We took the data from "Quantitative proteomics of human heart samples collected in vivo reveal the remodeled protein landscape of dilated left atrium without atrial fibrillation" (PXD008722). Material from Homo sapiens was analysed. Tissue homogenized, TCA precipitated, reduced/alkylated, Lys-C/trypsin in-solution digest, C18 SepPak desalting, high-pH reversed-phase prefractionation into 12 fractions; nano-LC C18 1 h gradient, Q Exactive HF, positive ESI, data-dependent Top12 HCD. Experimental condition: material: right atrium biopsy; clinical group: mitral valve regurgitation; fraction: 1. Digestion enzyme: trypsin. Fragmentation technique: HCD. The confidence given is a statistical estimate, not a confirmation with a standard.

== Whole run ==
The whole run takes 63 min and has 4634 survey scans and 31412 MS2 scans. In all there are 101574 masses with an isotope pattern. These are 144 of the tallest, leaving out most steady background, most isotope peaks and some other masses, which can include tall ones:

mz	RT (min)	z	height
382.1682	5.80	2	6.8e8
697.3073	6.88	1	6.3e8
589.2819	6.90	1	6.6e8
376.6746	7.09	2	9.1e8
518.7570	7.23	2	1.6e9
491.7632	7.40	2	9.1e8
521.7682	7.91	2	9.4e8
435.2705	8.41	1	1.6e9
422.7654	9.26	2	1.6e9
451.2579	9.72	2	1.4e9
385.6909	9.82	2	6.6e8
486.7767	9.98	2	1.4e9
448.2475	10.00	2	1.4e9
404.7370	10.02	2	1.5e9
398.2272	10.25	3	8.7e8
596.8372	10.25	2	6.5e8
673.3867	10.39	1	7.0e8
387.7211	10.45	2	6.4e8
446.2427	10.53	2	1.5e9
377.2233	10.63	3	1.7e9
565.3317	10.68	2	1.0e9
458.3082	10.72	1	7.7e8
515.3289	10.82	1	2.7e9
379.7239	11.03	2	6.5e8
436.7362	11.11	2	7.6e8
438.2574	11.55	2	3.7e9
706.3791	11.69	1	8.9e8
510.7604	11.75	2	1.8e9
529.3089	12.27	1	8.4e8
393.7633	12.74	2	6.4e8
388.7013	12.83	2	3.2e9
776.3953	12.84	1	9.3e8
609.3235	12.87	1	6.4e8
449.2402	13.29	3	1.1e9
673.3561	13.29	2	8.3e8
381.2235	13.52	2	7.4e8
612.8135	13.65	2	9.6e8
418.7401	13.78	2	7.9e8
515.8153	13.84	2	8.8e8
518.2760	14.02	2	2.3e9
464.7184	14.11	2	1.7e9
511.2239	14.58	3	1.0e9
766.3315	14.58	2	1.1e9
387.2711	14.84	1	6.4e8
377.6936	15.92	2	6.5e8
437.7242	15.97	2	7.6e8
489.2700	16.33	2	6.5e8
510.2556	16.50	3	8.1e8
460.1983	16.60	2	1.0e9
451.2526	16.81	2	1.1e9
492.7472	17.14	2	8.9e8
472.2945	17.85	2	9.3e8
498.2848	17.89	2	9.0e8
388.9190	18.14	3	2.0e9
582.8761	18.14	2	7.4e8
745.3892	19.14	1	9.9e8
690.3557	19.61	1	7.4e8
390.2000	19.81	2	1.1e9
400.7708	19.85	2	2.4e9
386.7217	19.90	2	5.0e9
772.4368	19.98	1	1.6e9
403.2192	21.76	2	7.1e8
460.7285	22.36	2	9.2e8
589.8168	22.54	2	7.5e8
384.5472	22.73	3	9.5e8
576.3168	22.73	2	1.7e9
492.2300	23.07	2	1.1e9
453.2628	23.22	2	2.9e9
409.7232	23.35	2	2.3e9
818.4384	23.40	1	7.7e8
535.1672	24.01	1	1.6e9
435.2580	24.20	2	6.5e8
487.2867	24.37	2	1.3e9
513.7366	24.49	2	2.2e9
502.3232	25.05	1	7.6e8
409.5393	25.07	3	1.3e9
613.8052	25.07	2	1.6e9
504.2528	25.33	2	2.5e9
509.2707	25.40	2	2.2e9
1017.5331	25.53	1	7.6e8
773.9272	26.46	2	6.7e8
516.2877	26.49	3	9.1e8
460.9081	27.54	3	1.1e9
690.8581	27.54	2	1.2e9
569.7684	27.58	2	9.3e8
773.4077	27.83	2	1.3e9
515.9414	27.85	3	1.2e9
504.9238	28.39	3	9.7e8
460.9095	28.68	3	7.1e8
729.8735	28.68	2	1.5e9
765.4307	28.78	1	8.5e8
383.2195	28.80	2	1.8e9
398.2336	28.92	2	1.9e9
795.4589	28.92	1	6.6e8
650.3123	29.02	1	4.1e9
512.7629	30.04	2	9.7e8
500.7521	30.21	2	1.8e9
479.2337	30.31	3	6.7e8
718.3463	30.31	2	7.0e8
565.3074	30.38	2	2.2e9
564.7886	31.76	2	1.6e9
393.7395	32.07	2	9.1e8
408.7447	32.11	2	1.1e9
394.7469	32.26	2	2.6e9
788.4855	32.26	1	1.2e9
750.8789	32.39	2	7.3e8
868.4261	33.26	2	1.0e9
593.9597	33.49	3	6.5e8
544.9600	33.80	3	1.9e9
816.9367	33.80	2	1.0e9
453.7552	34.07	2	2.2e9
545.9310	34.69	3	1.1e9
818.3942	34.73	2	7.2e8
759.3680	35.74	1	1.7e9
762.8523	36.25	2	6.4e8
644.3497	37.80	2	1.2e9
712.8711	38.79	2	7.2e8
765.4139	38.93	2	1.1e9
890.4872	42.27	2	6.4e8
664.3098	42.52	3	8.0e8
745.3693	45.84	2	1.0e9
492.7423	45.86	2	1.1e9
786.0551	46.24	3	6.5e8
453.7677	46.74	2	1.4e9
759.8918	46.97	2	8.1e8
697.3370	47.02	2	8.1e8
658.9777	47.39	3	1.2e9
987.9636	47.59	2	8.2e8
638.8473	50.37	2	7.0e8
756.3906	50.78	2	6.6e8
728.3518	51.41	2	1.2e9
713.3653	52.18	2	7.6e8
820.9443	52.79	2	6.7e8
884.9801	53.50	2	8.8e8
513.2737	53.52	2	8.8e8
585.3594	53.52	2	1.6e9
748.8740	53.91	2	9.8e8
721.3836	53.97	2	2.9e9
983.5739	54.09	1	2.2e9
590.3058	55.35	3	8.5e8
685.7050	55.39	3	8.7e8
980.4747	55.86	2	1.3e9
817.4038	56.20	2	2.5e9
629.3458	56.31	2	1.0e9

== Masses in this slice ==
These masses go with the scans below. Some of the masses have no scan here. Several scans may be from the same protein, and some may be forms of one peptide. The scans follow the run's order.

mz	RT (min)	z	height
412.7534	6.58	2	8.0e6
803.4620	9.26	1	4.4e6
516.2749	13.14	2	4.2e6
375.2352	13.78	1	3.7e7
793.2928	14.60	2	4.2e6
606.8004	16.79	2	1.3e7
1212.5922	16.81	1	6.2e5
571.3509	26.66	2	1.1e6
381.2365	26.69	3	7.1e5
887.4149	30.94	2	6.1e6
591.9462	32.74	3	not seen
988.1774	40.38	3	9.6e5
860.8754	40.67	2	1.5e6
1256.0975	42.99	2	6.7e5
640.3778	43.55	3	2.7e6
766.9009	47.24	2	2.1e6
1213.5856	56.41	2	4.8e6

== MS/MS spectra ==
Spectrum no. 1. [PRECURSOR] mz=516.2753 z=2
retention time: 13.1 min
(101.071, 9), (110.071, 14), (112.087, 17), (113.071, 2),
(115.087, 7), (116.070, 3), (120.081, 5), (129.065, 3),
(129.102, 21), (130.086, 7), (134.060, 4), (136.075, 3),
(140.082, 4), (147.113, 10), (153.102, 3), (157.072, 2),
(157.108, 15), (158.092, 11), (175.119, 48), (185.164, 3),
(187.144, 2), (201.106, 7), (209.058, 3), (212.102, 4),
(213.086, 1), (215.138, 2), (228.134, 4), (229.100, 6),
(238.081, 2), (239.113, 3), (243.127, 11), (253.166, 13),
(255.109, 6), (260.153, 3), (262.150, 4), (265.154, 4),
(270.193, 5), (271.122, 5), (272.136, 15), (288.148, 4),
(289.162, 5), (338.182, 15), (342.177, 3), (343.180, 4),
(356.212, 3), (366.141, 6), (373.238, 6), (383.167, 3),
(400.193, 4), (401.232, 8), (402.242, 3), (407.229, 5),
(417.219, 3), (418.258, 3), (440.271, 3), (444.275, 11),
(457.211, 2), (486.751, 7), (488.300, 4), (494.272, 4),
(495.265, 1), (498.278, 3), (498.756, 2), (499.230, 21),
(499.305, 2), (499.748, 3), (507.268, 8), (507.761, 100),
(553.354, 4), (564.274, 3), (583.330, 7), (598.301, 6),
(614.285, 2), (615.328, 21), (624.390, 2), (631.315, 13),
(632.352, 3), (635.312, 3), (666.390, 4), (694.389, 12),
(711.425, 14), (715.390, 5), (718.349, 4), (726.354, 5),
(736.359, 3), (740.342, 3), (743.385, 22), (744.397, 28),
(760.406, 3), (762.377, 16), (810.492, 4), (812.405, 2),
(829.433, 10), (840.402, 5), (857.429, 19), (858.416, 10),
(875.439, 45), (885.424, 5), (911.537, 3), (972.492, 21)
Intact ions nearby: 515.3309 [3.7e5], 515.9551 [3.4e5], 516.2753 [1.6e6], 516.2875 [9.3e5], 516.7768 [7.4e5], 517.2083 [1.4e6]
Matched peaks:
507.76,precursor-NH3++
175.12,y1+
875.44,y7+
744.40,y6+
743.39,b6+
615.33,b5+
499.23,b4-NH3+
857.43,b7+
112.09,Imm-R-NH3
157.11,y1-H2O+
272.14,y2-NH3+
631.32,y5+
158.09,y1-NH3+
858.42,y7-NH3+
829.43,a7+
101.07,Imm-Q
507.27,precursor-H2O++
401.23,b3+
373.24,a3+
598.30,b5-NH3+
271.12,b2-NH3+
715.39,a6+
726.35,b6-NH3+
840.40,b7-NH3+
289.16,y2+
228.13,VQ internal
400.19,y3-NH3+
288.15,b2+
342.18,VQN internal
498.28,y4-H2O+
417.22,y3+
260.15,a2+
614.29,y5-NH3+
Top hit: RMIDVQNR
Reliability: high, 99%
Also possible: none close
Source protein: GDP-L-fucose synthase (GFUS, Q13630)

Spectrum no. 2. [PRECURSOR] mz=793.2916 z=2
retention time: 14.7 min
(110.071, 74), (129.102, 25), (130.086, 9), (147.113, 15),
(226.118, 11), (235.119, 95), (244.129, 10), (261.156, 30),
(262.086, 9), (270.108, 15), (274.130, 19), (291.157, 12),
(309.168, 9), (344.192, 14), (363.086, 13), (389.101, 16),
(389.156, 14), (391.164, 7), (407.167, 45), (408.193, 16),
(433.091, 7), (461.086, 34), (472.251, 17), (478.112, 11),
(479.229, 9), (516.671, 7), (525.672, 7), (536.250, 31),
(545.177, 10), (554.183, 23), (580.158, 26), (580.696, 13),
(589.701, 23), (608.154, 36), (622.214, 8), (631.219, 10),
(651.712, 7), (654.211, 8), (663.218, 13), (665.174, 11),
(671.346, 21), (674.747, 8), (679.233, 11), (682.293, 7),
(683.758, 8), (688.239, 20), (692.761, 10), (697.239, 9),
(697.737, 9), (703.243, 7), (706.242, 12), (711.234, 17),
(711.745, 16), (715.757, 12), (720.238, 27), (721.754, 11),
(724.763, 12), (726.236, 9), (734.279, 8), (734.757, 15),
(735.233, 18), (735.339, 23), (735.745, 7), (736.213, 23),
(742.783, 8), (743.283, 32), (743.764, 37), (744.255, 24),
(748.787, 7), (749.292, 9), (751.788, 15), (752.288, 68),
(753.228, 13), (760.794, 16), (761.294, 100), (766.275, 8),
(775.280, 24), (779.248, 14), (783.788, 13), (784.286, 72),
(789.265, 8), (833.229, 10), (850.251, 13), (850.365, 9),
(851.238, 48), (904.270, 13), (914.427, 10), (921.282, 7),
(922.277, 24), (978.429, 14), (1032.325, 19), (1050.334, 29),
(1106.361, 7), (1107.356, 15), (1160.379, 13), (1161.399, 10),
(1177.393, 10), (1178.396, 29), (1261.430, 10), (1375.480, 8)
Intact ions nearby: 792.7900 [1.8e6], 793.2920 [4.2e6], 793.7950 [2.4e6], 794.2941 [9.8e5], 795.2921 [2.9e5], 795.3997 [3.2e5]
Matched peaks: nothing assigned
Top hit: not identified

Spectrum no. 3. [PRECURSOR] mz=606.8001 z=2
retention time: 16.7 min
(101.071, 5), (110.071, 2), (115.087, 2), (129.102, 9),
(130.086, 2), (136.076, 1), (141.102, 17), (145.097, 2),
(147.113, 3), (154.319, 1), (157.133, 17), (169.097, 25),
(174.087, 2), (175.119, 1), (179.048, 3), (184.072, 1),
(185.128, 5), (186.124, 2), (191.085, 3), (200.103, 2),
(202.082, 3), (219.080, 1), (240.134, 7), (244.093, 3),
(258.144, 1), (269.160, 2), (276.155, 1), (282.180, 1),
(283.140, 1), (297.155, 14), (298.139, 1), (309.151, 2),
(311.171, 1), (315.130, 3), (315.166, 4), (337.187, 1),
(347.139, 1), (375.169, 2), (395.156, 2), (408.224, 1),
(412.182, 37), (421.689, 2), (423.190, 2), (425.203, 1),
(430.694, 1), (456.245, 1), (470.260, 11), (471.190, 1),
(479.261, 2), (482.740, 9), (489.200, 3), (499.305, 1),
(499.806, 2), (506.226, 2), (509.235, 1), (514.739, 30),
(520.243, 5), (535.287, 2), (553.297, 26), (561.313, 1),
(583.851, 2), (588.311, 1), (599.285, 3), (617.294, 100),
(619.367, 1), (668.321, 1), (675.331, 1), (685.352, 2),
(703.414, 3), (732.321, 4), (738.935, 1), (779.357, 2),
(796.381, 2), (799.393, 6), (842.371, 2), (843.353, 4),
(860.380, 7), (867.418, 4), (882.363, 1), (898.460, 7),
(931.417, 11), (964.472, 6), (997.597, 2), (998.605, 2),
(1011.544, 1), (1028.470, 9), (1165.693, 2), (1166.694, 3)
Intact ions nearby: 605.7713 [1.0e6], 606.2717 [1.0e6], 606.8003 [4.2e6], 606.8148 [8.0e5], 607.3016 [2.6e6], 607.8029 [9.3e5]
Matched peaks:
617.29,y5+
412.18,PAQD internal
514.74,y9++
553.30,y5-CH4SO+
169.10,PA internal
141.10,PA-CO internal
157.13,a2+
297.16,PAQ internal
931.42,y8+
1028.47,y9+
482.74,y9-CH4SO++
129.10,y1-H2O+
860.38,y7+
964.47,y9-CH4SO+
101.07,Imm-Q
185.13,b2+
520.24,y4+
843.35,y7-NH3+
732.32,y6+
867.42,y8-CH4SO+
599.29,y5-H2O+
147.11,y1+
315.13,AQD internal
244.09,QD internal
421.69,y7-H2O++
796.38,y7-CH4SO+
423.19,y3+
309.15,y5++
130.09,y1-NH3+
506.23,y9-NH3++
200.10,AQ internal
842.37,y7-H2O+
282.18,b3+
456.25,y4-CH4SO+
276.16,y2+
471.19,PPM(+15.99)E internal
258.14,y2-H2O+
430.69,y7++
668.32,y6-CH4SO+
509.24,PAQDP internal
Top hit: ALPAQDPPM(+15.99)EK
Reliability: high, 99%
Also possible: none close
Source protein: Heat shock protein beta-7 (HSPB7, Q9UBY9)

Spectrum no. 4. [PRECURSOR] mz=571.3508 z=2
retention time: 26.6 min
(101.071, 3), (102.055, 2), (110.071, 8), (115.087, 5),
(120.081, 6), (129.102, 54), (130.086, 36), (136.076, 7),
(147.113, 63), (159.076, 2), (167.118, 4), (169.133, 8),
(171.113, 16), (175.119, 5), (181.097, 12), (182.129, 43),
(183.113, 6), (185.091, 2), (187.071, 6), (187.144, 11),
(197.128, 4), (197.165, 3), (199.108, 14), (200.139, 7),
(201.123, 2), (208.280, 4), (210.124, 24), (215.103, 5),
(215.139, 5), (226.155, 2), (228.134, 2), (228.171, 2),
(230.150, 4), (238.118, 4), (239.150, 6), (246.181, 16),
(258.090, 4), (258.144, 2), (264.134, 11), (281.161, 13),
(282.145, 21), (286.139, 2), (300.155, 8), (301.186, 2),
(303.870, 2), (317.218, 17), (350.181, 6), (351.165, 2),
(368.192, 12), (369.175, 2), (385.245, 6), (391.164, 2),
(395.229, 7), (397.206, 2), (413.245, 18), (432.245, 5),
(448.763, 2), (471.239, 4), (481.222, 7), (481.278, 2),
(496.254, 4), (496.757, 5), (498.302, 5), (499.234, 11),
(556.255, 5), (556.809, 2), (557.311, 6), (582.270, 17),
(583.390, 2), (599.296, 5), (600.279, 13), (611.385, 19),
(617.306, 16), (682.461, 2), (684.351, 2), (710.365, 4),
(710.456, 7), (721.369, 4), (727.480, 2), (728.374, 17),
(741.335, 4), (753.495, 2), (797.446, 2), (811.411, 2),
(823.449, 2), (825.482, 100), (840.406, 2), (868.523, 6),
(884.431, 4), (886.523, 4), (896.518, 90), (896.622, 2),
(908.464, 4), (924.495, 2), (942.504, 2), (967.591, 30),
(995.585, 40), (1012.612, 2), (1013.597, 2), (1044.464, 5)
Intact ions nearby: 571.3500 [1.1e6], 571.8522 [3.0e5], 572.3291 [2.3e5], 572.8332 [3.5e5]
Matched peaks:
825.48,b7+
896.52,b8+
147.11,y1+
129.10,y1-H2O+
995.59,b9+
130.09,y1-NH3+
967.59,a9+
611.39,b5+
413.25,b7++
317.22,y3+
246.18,y2+
171.11,AV internal
368.19,b3-NH3+
710.46,b6+
239.15,b2-NH3+
868.52,a8+
187.07,DA internal
498.30,b4+
432.25,y4+
215.10,VD internal
886.52,y8+
159.08,DA-CO internal
286.14,VDA internal
448.76,b8++
583.39,a5+
102.06,Imm-E
682.46,a6+
228.17,y2-H2O+
481.28,b4-NH3+
Top hit: VREIIVDAVK
Reliability: high, 99%
Also possible: none close
Source protein: Ribonucleoside-diphosphate reductase subunit M2 B (RRM2B, Q7LG56)

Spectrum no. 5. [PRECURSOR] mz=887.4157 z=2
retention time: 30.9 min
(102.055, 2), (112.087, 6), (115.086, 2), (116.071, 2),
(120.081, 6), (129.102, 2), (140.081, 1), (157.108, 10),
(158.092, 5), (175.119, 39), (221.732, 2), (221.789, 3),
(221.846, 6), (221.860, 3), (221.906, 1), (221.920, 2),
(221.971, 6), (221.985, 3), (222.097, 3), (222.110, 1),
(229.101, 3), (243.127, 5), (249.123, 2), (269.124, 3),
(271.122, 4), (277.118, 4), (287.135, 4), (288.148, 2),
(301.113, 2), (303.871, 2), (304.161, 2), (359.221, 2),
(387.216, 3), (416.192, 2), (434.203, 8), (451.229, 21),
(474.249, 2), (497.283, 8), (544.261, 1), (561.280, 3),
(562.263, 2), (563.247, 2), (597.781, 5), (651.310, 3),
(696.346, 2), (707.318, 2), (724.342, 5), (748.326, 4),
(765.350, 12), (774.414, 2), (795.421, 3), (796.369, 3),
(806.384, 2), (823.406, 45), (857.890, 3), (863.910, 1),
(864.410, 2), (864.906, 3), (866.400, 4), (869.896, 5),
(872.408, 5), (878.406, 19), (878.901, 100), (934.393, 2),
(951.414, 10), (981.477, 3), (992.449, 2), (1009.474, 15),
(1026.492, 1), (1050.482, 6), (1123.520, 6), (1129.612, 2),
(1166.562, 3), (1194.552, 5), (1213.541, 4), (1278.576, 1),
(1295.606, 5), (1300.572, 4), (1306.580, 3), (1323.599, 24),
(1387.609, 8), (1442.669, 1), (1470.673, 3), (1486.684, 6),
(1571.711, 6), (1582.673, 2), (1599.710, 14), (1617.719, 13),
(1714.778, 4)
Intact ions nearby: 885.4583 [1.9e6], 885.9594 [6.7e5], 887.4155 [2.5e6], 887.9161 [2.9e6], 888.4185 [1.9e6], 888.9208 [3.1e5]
Matched peaks:
878.90,precursor-NH3++
823.41,b7+
175.12,y1+
1323.60,b12+
451.23,y3+
878.41,precursor-H2O++
1009.47,b9+
1599.71,b14+
1617.72,y14+
765.35,y6+
951.41,y8+
157.11,y1-H2O+
1387.61,y12+
434.20,y3-NH3+
1050.48,y9+
120.08,Imm-F
1486.68,y13+
112.09,Imm-R-NH3
1123.52,b10+
1571.71,a14+
1295.61,a12+
597.78,b11++
1194.55,b11+
724.34,b6+
158.09,y1-NH3+
748.33,y6-NH3+
271.12,b2-NH3+
1213.54,y10+
1300.57,y11+
287.14,y2-NH3+
277.12,EF internal
1470.67,b13+
795.42,a7+
1306.58,b12-NH3+
651.31,y5+
981.48,a9+
387.22,b3+
561.28,b5+
1166.56,a11+
806.38,b7-NH3+
304.16,y2+
102.06,Imm-E
288.15,b2+
696.35,a6+
562.26,b10++
707.32,b6-NH3+
359.22,a3+
1582.67,b14-NH3+
934.39,y8-NH3+
563.25,y4-NH3+
249.12,EF-CO internal
474.25,b4+
992.45,b9-NH3+
301.11,GEN internal
1442.67,a13+
Top hit: RMVSSYVGENAEFER
Reliability: high, 99%
Also possible: none close
Source protein: Succinyl-CoA:3-ketoacid coenzyme A transferase 1, mitochondrial (OXCT1, P55809)

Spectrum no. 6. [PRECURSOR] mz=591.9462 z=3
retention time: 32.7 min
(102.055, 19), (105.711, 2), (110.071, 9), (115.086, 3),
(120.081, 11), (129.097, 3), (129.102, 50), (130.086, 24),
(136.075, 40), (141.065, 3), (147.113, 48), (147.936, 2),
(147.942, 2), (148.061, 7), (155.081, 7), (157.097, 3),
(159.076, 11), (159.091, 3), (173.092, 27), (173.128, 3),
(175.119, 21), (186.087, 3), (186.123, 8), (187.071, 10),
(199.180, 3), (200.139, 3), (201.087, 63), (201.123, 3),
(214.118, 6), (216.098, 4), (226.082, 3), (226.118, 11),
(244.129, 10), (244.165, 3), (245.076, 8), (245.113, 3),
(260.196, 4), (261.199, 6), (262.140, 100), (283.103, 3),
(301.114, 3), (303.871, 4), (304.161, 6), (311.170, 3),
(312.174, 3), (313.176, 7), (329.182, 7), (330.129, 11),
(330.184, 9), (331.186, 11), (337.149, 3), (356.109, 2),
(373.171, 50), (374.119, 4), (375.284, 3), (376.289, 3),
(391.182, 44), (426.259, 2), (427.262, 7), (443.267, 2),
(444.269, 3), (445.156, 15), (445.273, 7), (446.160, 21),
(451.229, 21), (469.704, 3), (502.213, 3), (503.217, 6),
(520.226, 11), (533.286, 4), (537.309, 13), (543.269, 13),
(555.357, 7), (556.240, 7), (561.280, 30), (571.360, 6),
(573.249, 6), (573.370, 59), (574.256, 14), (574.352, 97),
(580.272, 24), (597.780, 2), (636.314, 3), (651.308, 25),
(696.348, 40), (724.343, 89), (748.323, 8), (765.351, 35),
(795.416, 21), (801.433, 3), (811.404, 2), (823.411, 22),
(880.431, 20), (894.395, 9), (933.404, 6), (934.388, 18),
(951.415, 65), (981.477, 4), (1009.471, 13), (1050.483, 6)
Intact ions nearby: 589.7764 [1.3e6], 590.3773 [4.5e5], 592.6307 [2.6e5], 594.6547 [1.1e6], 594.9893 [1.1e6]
Same neutral mass as scan 5, in a different charge state, but 2 min later. Shared peaks include scan 5's b11++, y1+, y2+, y3+, y5+, y6+, y8+ and y9+.
Matched peaks:
724.34,b6+
951.42,y8+
136.08,Imm-Y
696.35,a6+
765.35,y6+
561.28,b5+
651.31,y5+
580.27,y4+
823.41,b7+
451.23,y3+
175.12,y1+
795.42,a7+
880.43,b8+
102.06,Imm-E
934.39,y8-NH3+
1009.47,b9+
543.27,b5-H2O+
226.12,y3++
120.08,Imm-F
894.40,y7+
748.32,y6-NH3+
304.16,y2+
1050.48,y9+
933.40,y8-H2O+
981.48,a9+
533.29,a5+
301.11,GEN internal
283.10,GEN-H2O internal
597.78,b11++
Top hit: RMVSSYVGENAEFER
Reliability: high, 99%
Also possible: none close
Source protein: Succinyl-CoA:3-ketoacid coenzyme A transferase 1, mitochondrial (OXCT1, P55809)

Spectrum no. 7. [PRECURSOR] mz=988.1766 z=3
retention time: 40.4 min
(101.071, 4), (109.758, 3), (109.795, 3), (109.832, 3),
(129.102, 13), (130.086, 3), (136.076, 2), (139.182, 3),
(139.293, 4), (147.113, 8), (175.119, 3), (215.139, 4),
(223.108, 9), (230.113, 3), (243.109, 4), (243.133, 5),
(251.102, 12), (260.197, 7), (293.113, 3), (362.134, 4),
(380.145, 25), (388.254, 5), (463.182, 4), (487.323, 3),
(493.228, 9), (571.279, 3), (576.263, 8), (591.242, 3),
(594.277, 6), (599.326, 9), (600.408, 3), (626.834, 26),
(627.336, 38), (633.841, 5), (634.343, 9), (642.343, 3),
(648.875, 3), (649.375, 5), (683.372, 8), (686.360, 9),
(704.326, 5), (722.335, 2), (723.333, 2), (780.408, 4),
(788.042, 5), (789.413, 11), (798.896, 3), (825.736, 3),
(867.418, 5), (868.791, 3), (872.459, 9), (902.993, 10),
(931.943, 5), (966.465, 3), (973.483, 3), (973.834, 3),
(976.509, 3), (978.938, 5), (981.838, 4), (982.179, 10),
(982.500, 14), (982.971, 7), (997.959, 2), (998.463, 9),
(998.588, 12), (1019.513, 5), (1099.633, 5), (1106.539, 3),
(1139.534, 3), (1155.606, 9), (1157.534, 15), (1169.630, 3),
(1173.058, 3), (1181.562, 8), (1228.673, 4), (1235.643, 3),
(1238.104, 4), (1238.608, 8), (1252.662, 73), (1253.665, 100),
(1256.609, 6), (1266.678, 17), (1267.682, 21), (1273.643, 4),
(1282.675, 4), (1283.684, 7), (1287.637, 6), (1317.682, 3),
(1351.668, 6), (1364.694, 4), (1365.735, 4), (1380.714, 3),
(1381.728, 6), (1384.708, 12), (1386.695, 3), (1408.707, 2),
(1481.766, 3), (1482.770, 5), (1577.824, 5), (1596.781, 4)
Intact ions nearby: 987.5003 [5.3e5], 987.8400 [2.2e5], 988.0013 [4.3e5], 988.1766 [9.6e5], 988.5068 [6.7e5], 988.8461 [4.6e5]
Matched peaks:
1157.53,b10+
129.10,y1-H2O+
998.59,y9+
1384.71,b12+
789.41,y14++
982.18,precursor-H2O+++ 13C
902.99,y16++
1181.56,b21++
1238.61,b11-H2O+
147.11,y1+
683.37,y12++
260.20,y2+
1287.64,b23++
1351.67,b24++
1256.61,b11+
1482.77,b13+ 13C
1099.63,y10+
867.42,b15++
388.25,y3+
1577.82,y14+
931.94,b16++
243.13,b2+
215.14,a2+
1596.78,b14+
1228.67,y11+
1365.74,y12+
981.84,precursor-H2O+++
101.07,Imm-Q
780.41,y14-H2O++
1238.10,b22++
868.79,y23+++
487.32,y4+
1481.77,b13+
798.90,b14++
130.09,y1-NH3+
1173.06,b21-NH3++
600.41,y5+
1139.53,b10-H2O+
Top hit: ELDTAIRENDVKPDHETPATEIVQLK isolated at M+1
Reliability: high, 99%
Also possible: none close
Source protein: Pleckstrin homology domain-containing family A member 5 (PLEKHA5, Q9HAU0)

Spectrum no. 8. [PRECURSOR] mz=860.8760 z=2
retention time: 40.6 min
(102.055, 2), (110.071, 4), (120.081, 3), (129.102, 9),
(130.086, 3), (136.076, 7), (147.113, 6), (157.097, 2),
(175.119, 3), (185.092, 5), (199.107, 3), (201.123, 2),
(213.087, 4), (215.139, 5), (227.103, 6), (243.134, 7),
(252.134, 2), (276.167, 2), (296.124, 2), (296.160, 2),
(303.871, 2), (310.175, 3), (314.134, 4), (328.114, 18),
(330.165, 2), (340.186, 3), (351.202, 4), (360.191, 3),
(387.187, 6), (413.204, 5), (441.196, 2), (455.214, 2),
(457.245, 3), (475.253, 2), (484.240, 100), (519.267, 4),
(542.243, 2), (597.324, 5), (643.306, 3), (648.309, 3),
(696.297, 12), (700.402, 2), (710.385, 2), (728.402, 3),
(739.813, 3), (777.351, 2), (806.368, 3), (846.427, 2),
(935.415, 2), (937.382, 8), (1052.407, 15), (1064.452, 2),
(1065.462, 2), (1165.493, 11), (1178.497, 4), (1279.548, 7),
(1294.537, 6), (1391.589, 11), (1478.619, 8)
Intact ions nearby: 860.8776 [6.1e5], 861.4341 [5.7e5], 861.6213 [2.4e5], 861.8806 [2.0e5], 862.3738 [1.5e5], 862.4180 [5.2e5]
Matched peaks:
1052.41,y8+
696.30,y11++
1165.49,y9+
1391.59,y11+
937.38,y7+
1478.62,y12+
243.13,b2+
1294.54,y10+
215.14,a2+
314.13,ESP internal
519.27,y4+
175.12,y1+
739.81,y12++
340.19,PEL internal
648.31,y5+
330.17,b3+
296.12,ESP-H2O internal
102.06,Imm-E
276.17,y2+
777.35,y6+
455.21,PELD internal
Top hit: IESPELDC(+57.02)EEGWTR
Reliability: high, 99%
Also possible: none close
Source protein: Interferon-induced protein with tetratricopeptide repeats 2 (IFIT2, P09913)

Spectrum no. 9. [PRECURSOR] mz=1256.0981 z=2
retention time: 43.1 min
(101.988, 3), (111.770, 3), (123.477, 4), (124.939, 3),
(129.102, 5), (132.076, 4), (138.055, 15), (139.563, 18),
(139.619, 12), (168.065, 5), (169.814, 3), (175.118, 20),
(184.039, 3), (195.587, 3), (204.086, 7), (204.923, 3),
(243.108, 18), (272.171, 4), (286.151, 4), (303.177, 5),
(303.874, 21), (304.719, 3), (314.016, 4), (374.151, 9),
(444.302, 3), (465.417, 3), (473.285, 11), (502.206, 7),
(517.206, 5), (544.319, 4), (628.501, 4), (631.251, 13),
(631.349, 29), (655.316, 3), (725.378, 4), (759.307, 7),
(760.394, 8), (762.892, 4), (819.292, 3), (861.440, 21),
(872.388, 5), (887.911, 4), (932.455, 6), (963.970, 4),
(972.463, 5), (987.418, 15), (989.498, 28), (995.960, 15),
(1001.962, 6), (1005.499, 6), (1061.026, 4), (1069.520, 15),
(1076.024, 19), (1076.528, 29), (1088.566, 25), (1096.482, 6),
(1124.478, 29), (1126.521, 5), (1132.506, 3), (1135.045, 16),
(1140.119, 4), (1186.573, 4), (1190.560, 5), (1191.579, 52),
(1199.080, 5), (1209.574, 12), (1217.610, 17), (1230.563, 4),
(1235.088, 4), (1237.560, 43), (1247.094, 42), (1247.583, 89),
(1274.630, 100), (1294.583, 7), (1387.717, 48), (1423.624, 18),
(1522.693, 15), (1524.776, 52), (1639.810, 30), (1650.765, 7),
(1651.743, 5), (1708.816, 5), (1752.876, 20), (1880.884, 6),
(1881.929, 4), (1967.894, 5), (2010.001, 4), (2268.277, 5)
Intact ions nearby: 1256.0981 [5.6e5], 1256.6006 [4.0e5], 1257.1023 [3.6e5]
Matched peaks:
1274.63,y12+
1247.58,precursor-NH3++
1524.78,y14+
1387.72,y13+
1237.56,b10+
1247.09,precursor-H2O++
1639.81,y15+
1124.48,b9+
631.35,y6+
989.50,y9+
1088.57,y10+
861.44,y8+
175.12,y1+
1752.88,y16+
243.11,b2+
1423.62,b12+
1217.61,y11+
1135.05,y20++
987.42,b8+
1069.52,y19++
1522.69,b13+
631.25,b5+
1209.57,a10+
473.29,y4+
374.15,b3+
760.39,y7+
502.21,b4+
1294.58,b11+
759.31,b6+
1650.77,b14+
932.46,y17-NH3++
1096.48,a9+
1005.50,y18++
303.18,y2+
1199.08,y21++
972.46,y9-NH3+
872.39,b7+
517.21,QMQE internal
1190.56,y21-NH3++
544.32,y5+
762.89,y14++
286.15,y2-NH3+
2010.00,y18+
Top hit: NQMQEQLDHLGEVQTESAGIQR
Reliability: high, 99%
Also possible: none close
Source protein: Pleckstrin homology domain-containing family A member 5 (PLEKHA5, Q9HAU0)

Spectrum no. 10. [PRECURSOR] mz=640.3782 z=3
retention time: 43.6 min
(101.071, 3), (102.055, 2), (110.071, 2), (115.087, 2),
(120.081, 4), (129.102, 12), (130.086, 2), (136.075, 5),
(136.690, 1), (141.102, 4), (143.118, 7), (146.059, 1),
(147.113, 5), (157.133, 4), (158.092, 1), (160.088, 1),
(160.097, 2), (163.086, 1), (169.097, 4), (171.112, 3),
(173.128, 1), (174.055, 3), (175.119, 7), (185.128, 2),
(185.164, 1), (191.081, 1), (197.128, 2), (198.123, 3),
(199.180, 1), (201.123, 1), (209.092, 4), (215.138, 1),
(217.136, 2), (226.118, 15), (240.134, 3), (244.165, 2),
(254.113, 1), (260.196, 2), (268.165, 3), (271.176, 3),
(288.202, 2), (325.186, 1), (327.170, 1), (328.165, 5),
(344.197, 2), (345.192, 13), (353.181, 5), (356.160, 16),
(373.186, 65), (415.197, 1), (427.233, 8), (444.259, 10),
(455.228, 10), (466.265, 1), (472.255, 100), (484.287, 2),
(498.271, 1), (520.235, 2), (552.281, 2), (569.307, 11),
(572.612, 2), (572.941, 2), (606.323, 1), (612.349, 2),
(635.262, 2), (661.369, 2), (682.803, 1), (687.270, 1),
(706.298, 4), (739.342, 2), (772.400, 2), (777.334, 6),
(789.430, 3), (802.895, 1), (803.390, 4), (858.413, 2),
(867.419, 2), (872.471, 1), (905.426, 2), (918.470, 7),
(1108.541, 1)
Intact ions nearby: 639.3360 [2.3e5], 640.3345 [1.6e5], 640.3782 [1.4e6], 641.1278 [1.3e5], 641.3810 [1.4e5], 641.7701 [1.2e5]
Matched peaks: nothing assigned
Top hit: unassigned

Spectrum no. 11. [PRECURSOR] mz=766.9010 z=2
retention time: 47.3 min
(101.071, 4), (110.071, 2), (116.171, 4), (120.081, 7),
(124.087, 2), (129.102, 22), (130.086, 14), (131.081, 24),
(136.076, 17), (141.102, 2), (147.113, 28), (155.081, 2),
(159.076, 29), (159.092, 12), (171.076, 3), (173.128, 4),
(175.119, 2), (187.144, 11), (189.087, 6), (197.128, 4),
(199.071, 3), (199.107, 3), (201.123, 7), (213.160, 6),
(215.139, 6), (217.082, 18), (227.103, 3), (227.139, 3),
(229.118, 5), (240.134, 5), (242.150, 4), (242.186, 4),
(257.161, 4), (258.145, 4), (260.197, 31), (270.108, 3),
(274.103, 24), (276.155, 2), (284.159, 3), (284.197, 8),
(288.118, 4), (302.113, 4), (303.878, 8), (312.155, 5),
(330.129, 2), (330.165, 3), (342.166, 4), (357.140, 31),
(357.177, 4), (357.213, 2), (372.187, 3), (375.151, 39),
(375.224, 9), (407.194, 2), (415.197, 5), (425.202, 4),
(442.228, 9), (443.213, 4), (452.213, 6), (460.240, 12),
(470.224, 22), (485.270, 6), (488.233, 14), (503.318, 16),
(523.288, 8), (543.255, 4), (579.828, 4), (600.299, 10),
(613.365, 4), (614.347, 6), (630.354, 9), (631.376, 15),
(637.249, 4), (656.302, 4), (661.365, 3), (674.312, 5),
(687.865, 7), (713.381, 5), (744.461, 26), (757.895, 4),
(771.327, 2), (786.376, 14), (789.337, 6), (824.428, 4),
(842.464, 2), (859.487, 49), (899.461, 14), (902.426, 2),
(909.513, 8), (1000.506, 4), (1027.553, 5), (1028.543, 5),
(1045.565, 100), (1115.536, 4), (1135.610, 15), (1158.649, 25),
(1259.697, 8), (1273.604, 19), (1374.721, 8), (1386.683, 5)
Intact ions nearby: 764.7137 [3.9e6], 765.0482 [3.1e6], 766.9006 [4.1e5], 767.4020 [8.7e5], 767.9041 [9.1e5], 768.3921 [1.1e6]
Matched peaks:
1045.57,y8+
859.49,y7+
375.15,b4+
260.20,y2+
357.14,b4-H2O+
159.08,b2+
147.11,y1+
744.46,y6+
1158.65,y9+
274.10,b3+
131.08,a2+
129.10,y1-H2O+
470.22,b5-H2O+
1273.60,b11+
217.08,DT internal
503.32,y4+
631.38,y5+
488.23,b5+
130.09,y1-NH3+
460.24,a5+
159.09,Imm-W
187.14,TL-CO internal
375.22,y3+
630.35,y10++
523.29,y8++
1259.70,y10+
1374.72,y11+
687.87,y11++
201.12,DI-CO internal
485.27,DIQK internal
215.14,TL internal
789.34,b7+
614.35,y5-NH3+
189.09,DT-CO internal
312.16,DTL-H2O internal
415.20,LWD internal
229.12,DI internal
674.31,b6+
1386.68,b12+
1027.55,y8-H2O+
1028.54,y8-NH3+
357.18,DIQ internal
288.12,ADT internal
197.13,TL-H2O internal
579.83,y9++
257.16,QK internal
101.07,Imm-Q
543.26,WDIQ internal
757.90,precursor-H2O++
302.11,WD internal
242.15,IQ internal
242.19,y2-H2O+
613.37,y5-H2O+
656.30,b6-H2O+
199.07,DT-H2O internal
330.17,DTL internal
270.11,ADT-H2O internal
372.19,QKD internal
842.46,y7-NH3+
902.43,b8+
771.33,b7-H2O+
357.21,y3-H2O+
Top hit: SADTLWDIQKDLK
Reliability: high, 99%
Also possible: none close
Source protein: L-lactate dehydrogenase B chain (LDHB, P07195)

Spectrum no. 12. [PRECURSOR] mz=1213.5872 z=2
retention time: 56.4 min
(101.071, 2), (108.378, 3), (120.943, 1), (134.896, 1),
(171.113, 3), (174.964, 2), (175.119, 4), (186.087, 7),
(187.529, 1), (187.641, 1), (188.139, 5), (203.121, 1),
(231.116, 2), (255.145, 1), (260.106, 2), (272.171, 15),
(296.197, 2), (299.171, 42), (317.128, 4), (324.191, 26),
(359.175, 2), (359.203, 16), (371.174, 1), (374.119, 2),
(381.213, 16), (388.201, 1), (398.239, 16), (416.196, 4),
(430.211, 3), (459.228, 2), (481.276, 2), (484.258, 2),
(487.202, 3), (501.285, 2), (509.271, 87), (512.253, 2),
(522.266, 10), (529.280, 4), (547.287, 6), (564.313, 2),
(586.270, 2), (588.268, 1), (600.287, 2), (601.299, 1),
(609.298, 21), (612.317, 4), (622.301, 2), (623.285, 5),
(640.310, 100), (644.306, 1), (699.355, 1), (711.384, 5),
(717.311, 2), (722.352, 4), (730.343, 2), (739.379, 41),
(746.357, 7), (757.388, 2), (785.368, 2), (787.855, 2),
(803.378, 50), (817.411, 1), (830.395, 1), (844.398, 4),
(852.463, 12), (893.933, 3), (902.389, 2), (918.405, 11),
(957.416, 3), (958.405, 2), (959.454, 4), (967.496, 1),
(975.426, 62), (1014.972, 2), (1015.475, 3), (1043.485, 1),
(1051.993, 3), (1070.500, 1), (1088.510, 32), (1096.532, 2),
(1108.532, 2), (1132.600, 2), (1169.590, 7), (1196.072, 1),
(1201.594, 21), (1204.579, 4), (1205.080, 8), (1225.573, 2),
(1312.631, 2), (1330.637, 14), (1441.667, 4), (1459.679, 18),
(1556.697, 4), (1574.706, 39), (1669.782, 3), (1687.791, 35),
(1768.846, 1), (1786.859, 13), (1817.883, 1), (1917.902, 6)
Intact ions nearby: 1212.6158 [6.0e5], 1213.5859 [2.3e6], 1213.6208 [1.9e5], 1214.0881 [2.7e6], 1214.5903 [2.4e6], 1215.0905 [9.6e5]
Matched peaks:
640.31,b6+
509.27,b5+
975.43,y9+
803.38,y7+
299.17,LGQ internal
739.38,b7+
1574.71,y14+
1687.79,y15+
1088.51,y10+
324.19,b3+
1201.59,y11+
609.30,y5+
1459.68,y13+
359.20,y3+
398.24,VLGQ internal
381.21,b4+
272.17,y2+
1330.64,y12+
1786.86,y16+
852.46,b8+
918.41,y8+
522.27,y4+
1205.08,precursor-NH3++
746.36,y6+
186.09,GQ internal
1917.90,y17+
711.38,a7+
623.29,b6-NH3+
317.13,GQM internal
1204.58,precursor-H2O++
844.40,y15++
612.32,a6+
1441.67,y13-H2O+
959.45,y17++
175.12,y1+
1556.70,y14-H2O+
416.20,GQMV internal
722.35,b7-NH3+
1669.78,y15-H2O+
1051.99,y19++
430.21,LGQM internal
893.93,y16++
957.42,y9-H2O+
1015.48,y18-NH3++ 13C
171.11,LG internal
487.20,IDEE internal
101.07,Imm-Q
787.86,y14++
296.20,a3+
730.34,y13++
481.28,a5+
231.12,MV internal
1108.53,y20++
359.18,QMV internal
958.41,y9-NH3+
1312.63,y12-H2O+
260.11,QM internal
1225.57,b11+
1014.97,y18-NH3++
622.30,b6-H2O+
374.12,DEE internal
459.23,MVID internal
1096.53,b10+
785.37,y7-H2O+
1070.50,y10-H2O+
203.12,MV-CO internal
1817.88,b17+
1043.49,y19-NH3++
967.50,b9+
255.15,y2-NH3+
1768.85,y16-H2O+
601.30,y11++
Top hit: (-17.03)-QVLGQMVIDEELLGDGHSYSPR
Reliability: high, 99%
Also possible: none close
Source protein: Proteasome subunit beta type-4 (PSMB4, P28070)

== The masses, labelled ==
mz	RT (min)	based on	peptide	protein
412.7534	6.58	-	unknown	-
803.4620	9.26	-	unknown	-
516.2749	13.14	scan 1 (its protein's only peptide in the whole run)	RMIDVQNR	GFUS (rests on one peptide)
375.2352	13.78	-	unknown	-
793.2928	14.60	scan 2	unknown	-
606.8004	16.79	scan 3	ALPAQDPPM(+15.99)EK	HSPB7
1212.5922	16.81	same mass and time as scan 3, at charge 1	ALPAQDPPM(+15.99)EK	HSPB7
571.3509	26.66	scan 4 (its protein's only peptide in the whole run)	VREIIVDAVK	RRM2B (rests on one peptide)
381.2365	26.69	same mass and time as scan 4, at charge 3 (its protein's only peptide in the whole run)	VREIIVDAVK	RRM2B (rests on one peptide)
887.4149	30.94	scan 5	RMVSSYVGENAEFER	OXCT1
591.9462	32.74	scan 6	RMVSSYVGENAEFER	OXCT1
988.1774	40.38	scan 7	ELDTAIRENDVKPDHETPATEIVQLK isolated at M+1	PLEKHA5
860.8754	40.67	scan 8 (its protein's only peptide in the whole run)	IESPELDC(+57.02)EEGWTR	IFIT2 (rests on one peptide)
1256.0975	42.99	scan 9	NQMQEQLDHLGEVQTESAGIQR	PLEKHA5
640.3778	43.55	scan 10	unknown	-
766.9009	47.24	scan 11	SADTLWDIQKDLK	LDHB
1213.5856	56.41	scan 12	(-17.03)-QVLGQMVIDEELLGDGHSYSPR	PSMB4

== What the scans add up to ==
- Scans 7 and 9: 2 peptides of Pleckstrin homology domain-containing family A member 5 (PLEKHA5, Q9HAU0). These scans cover residues 734-755 and 958-983 of its 1116 residues.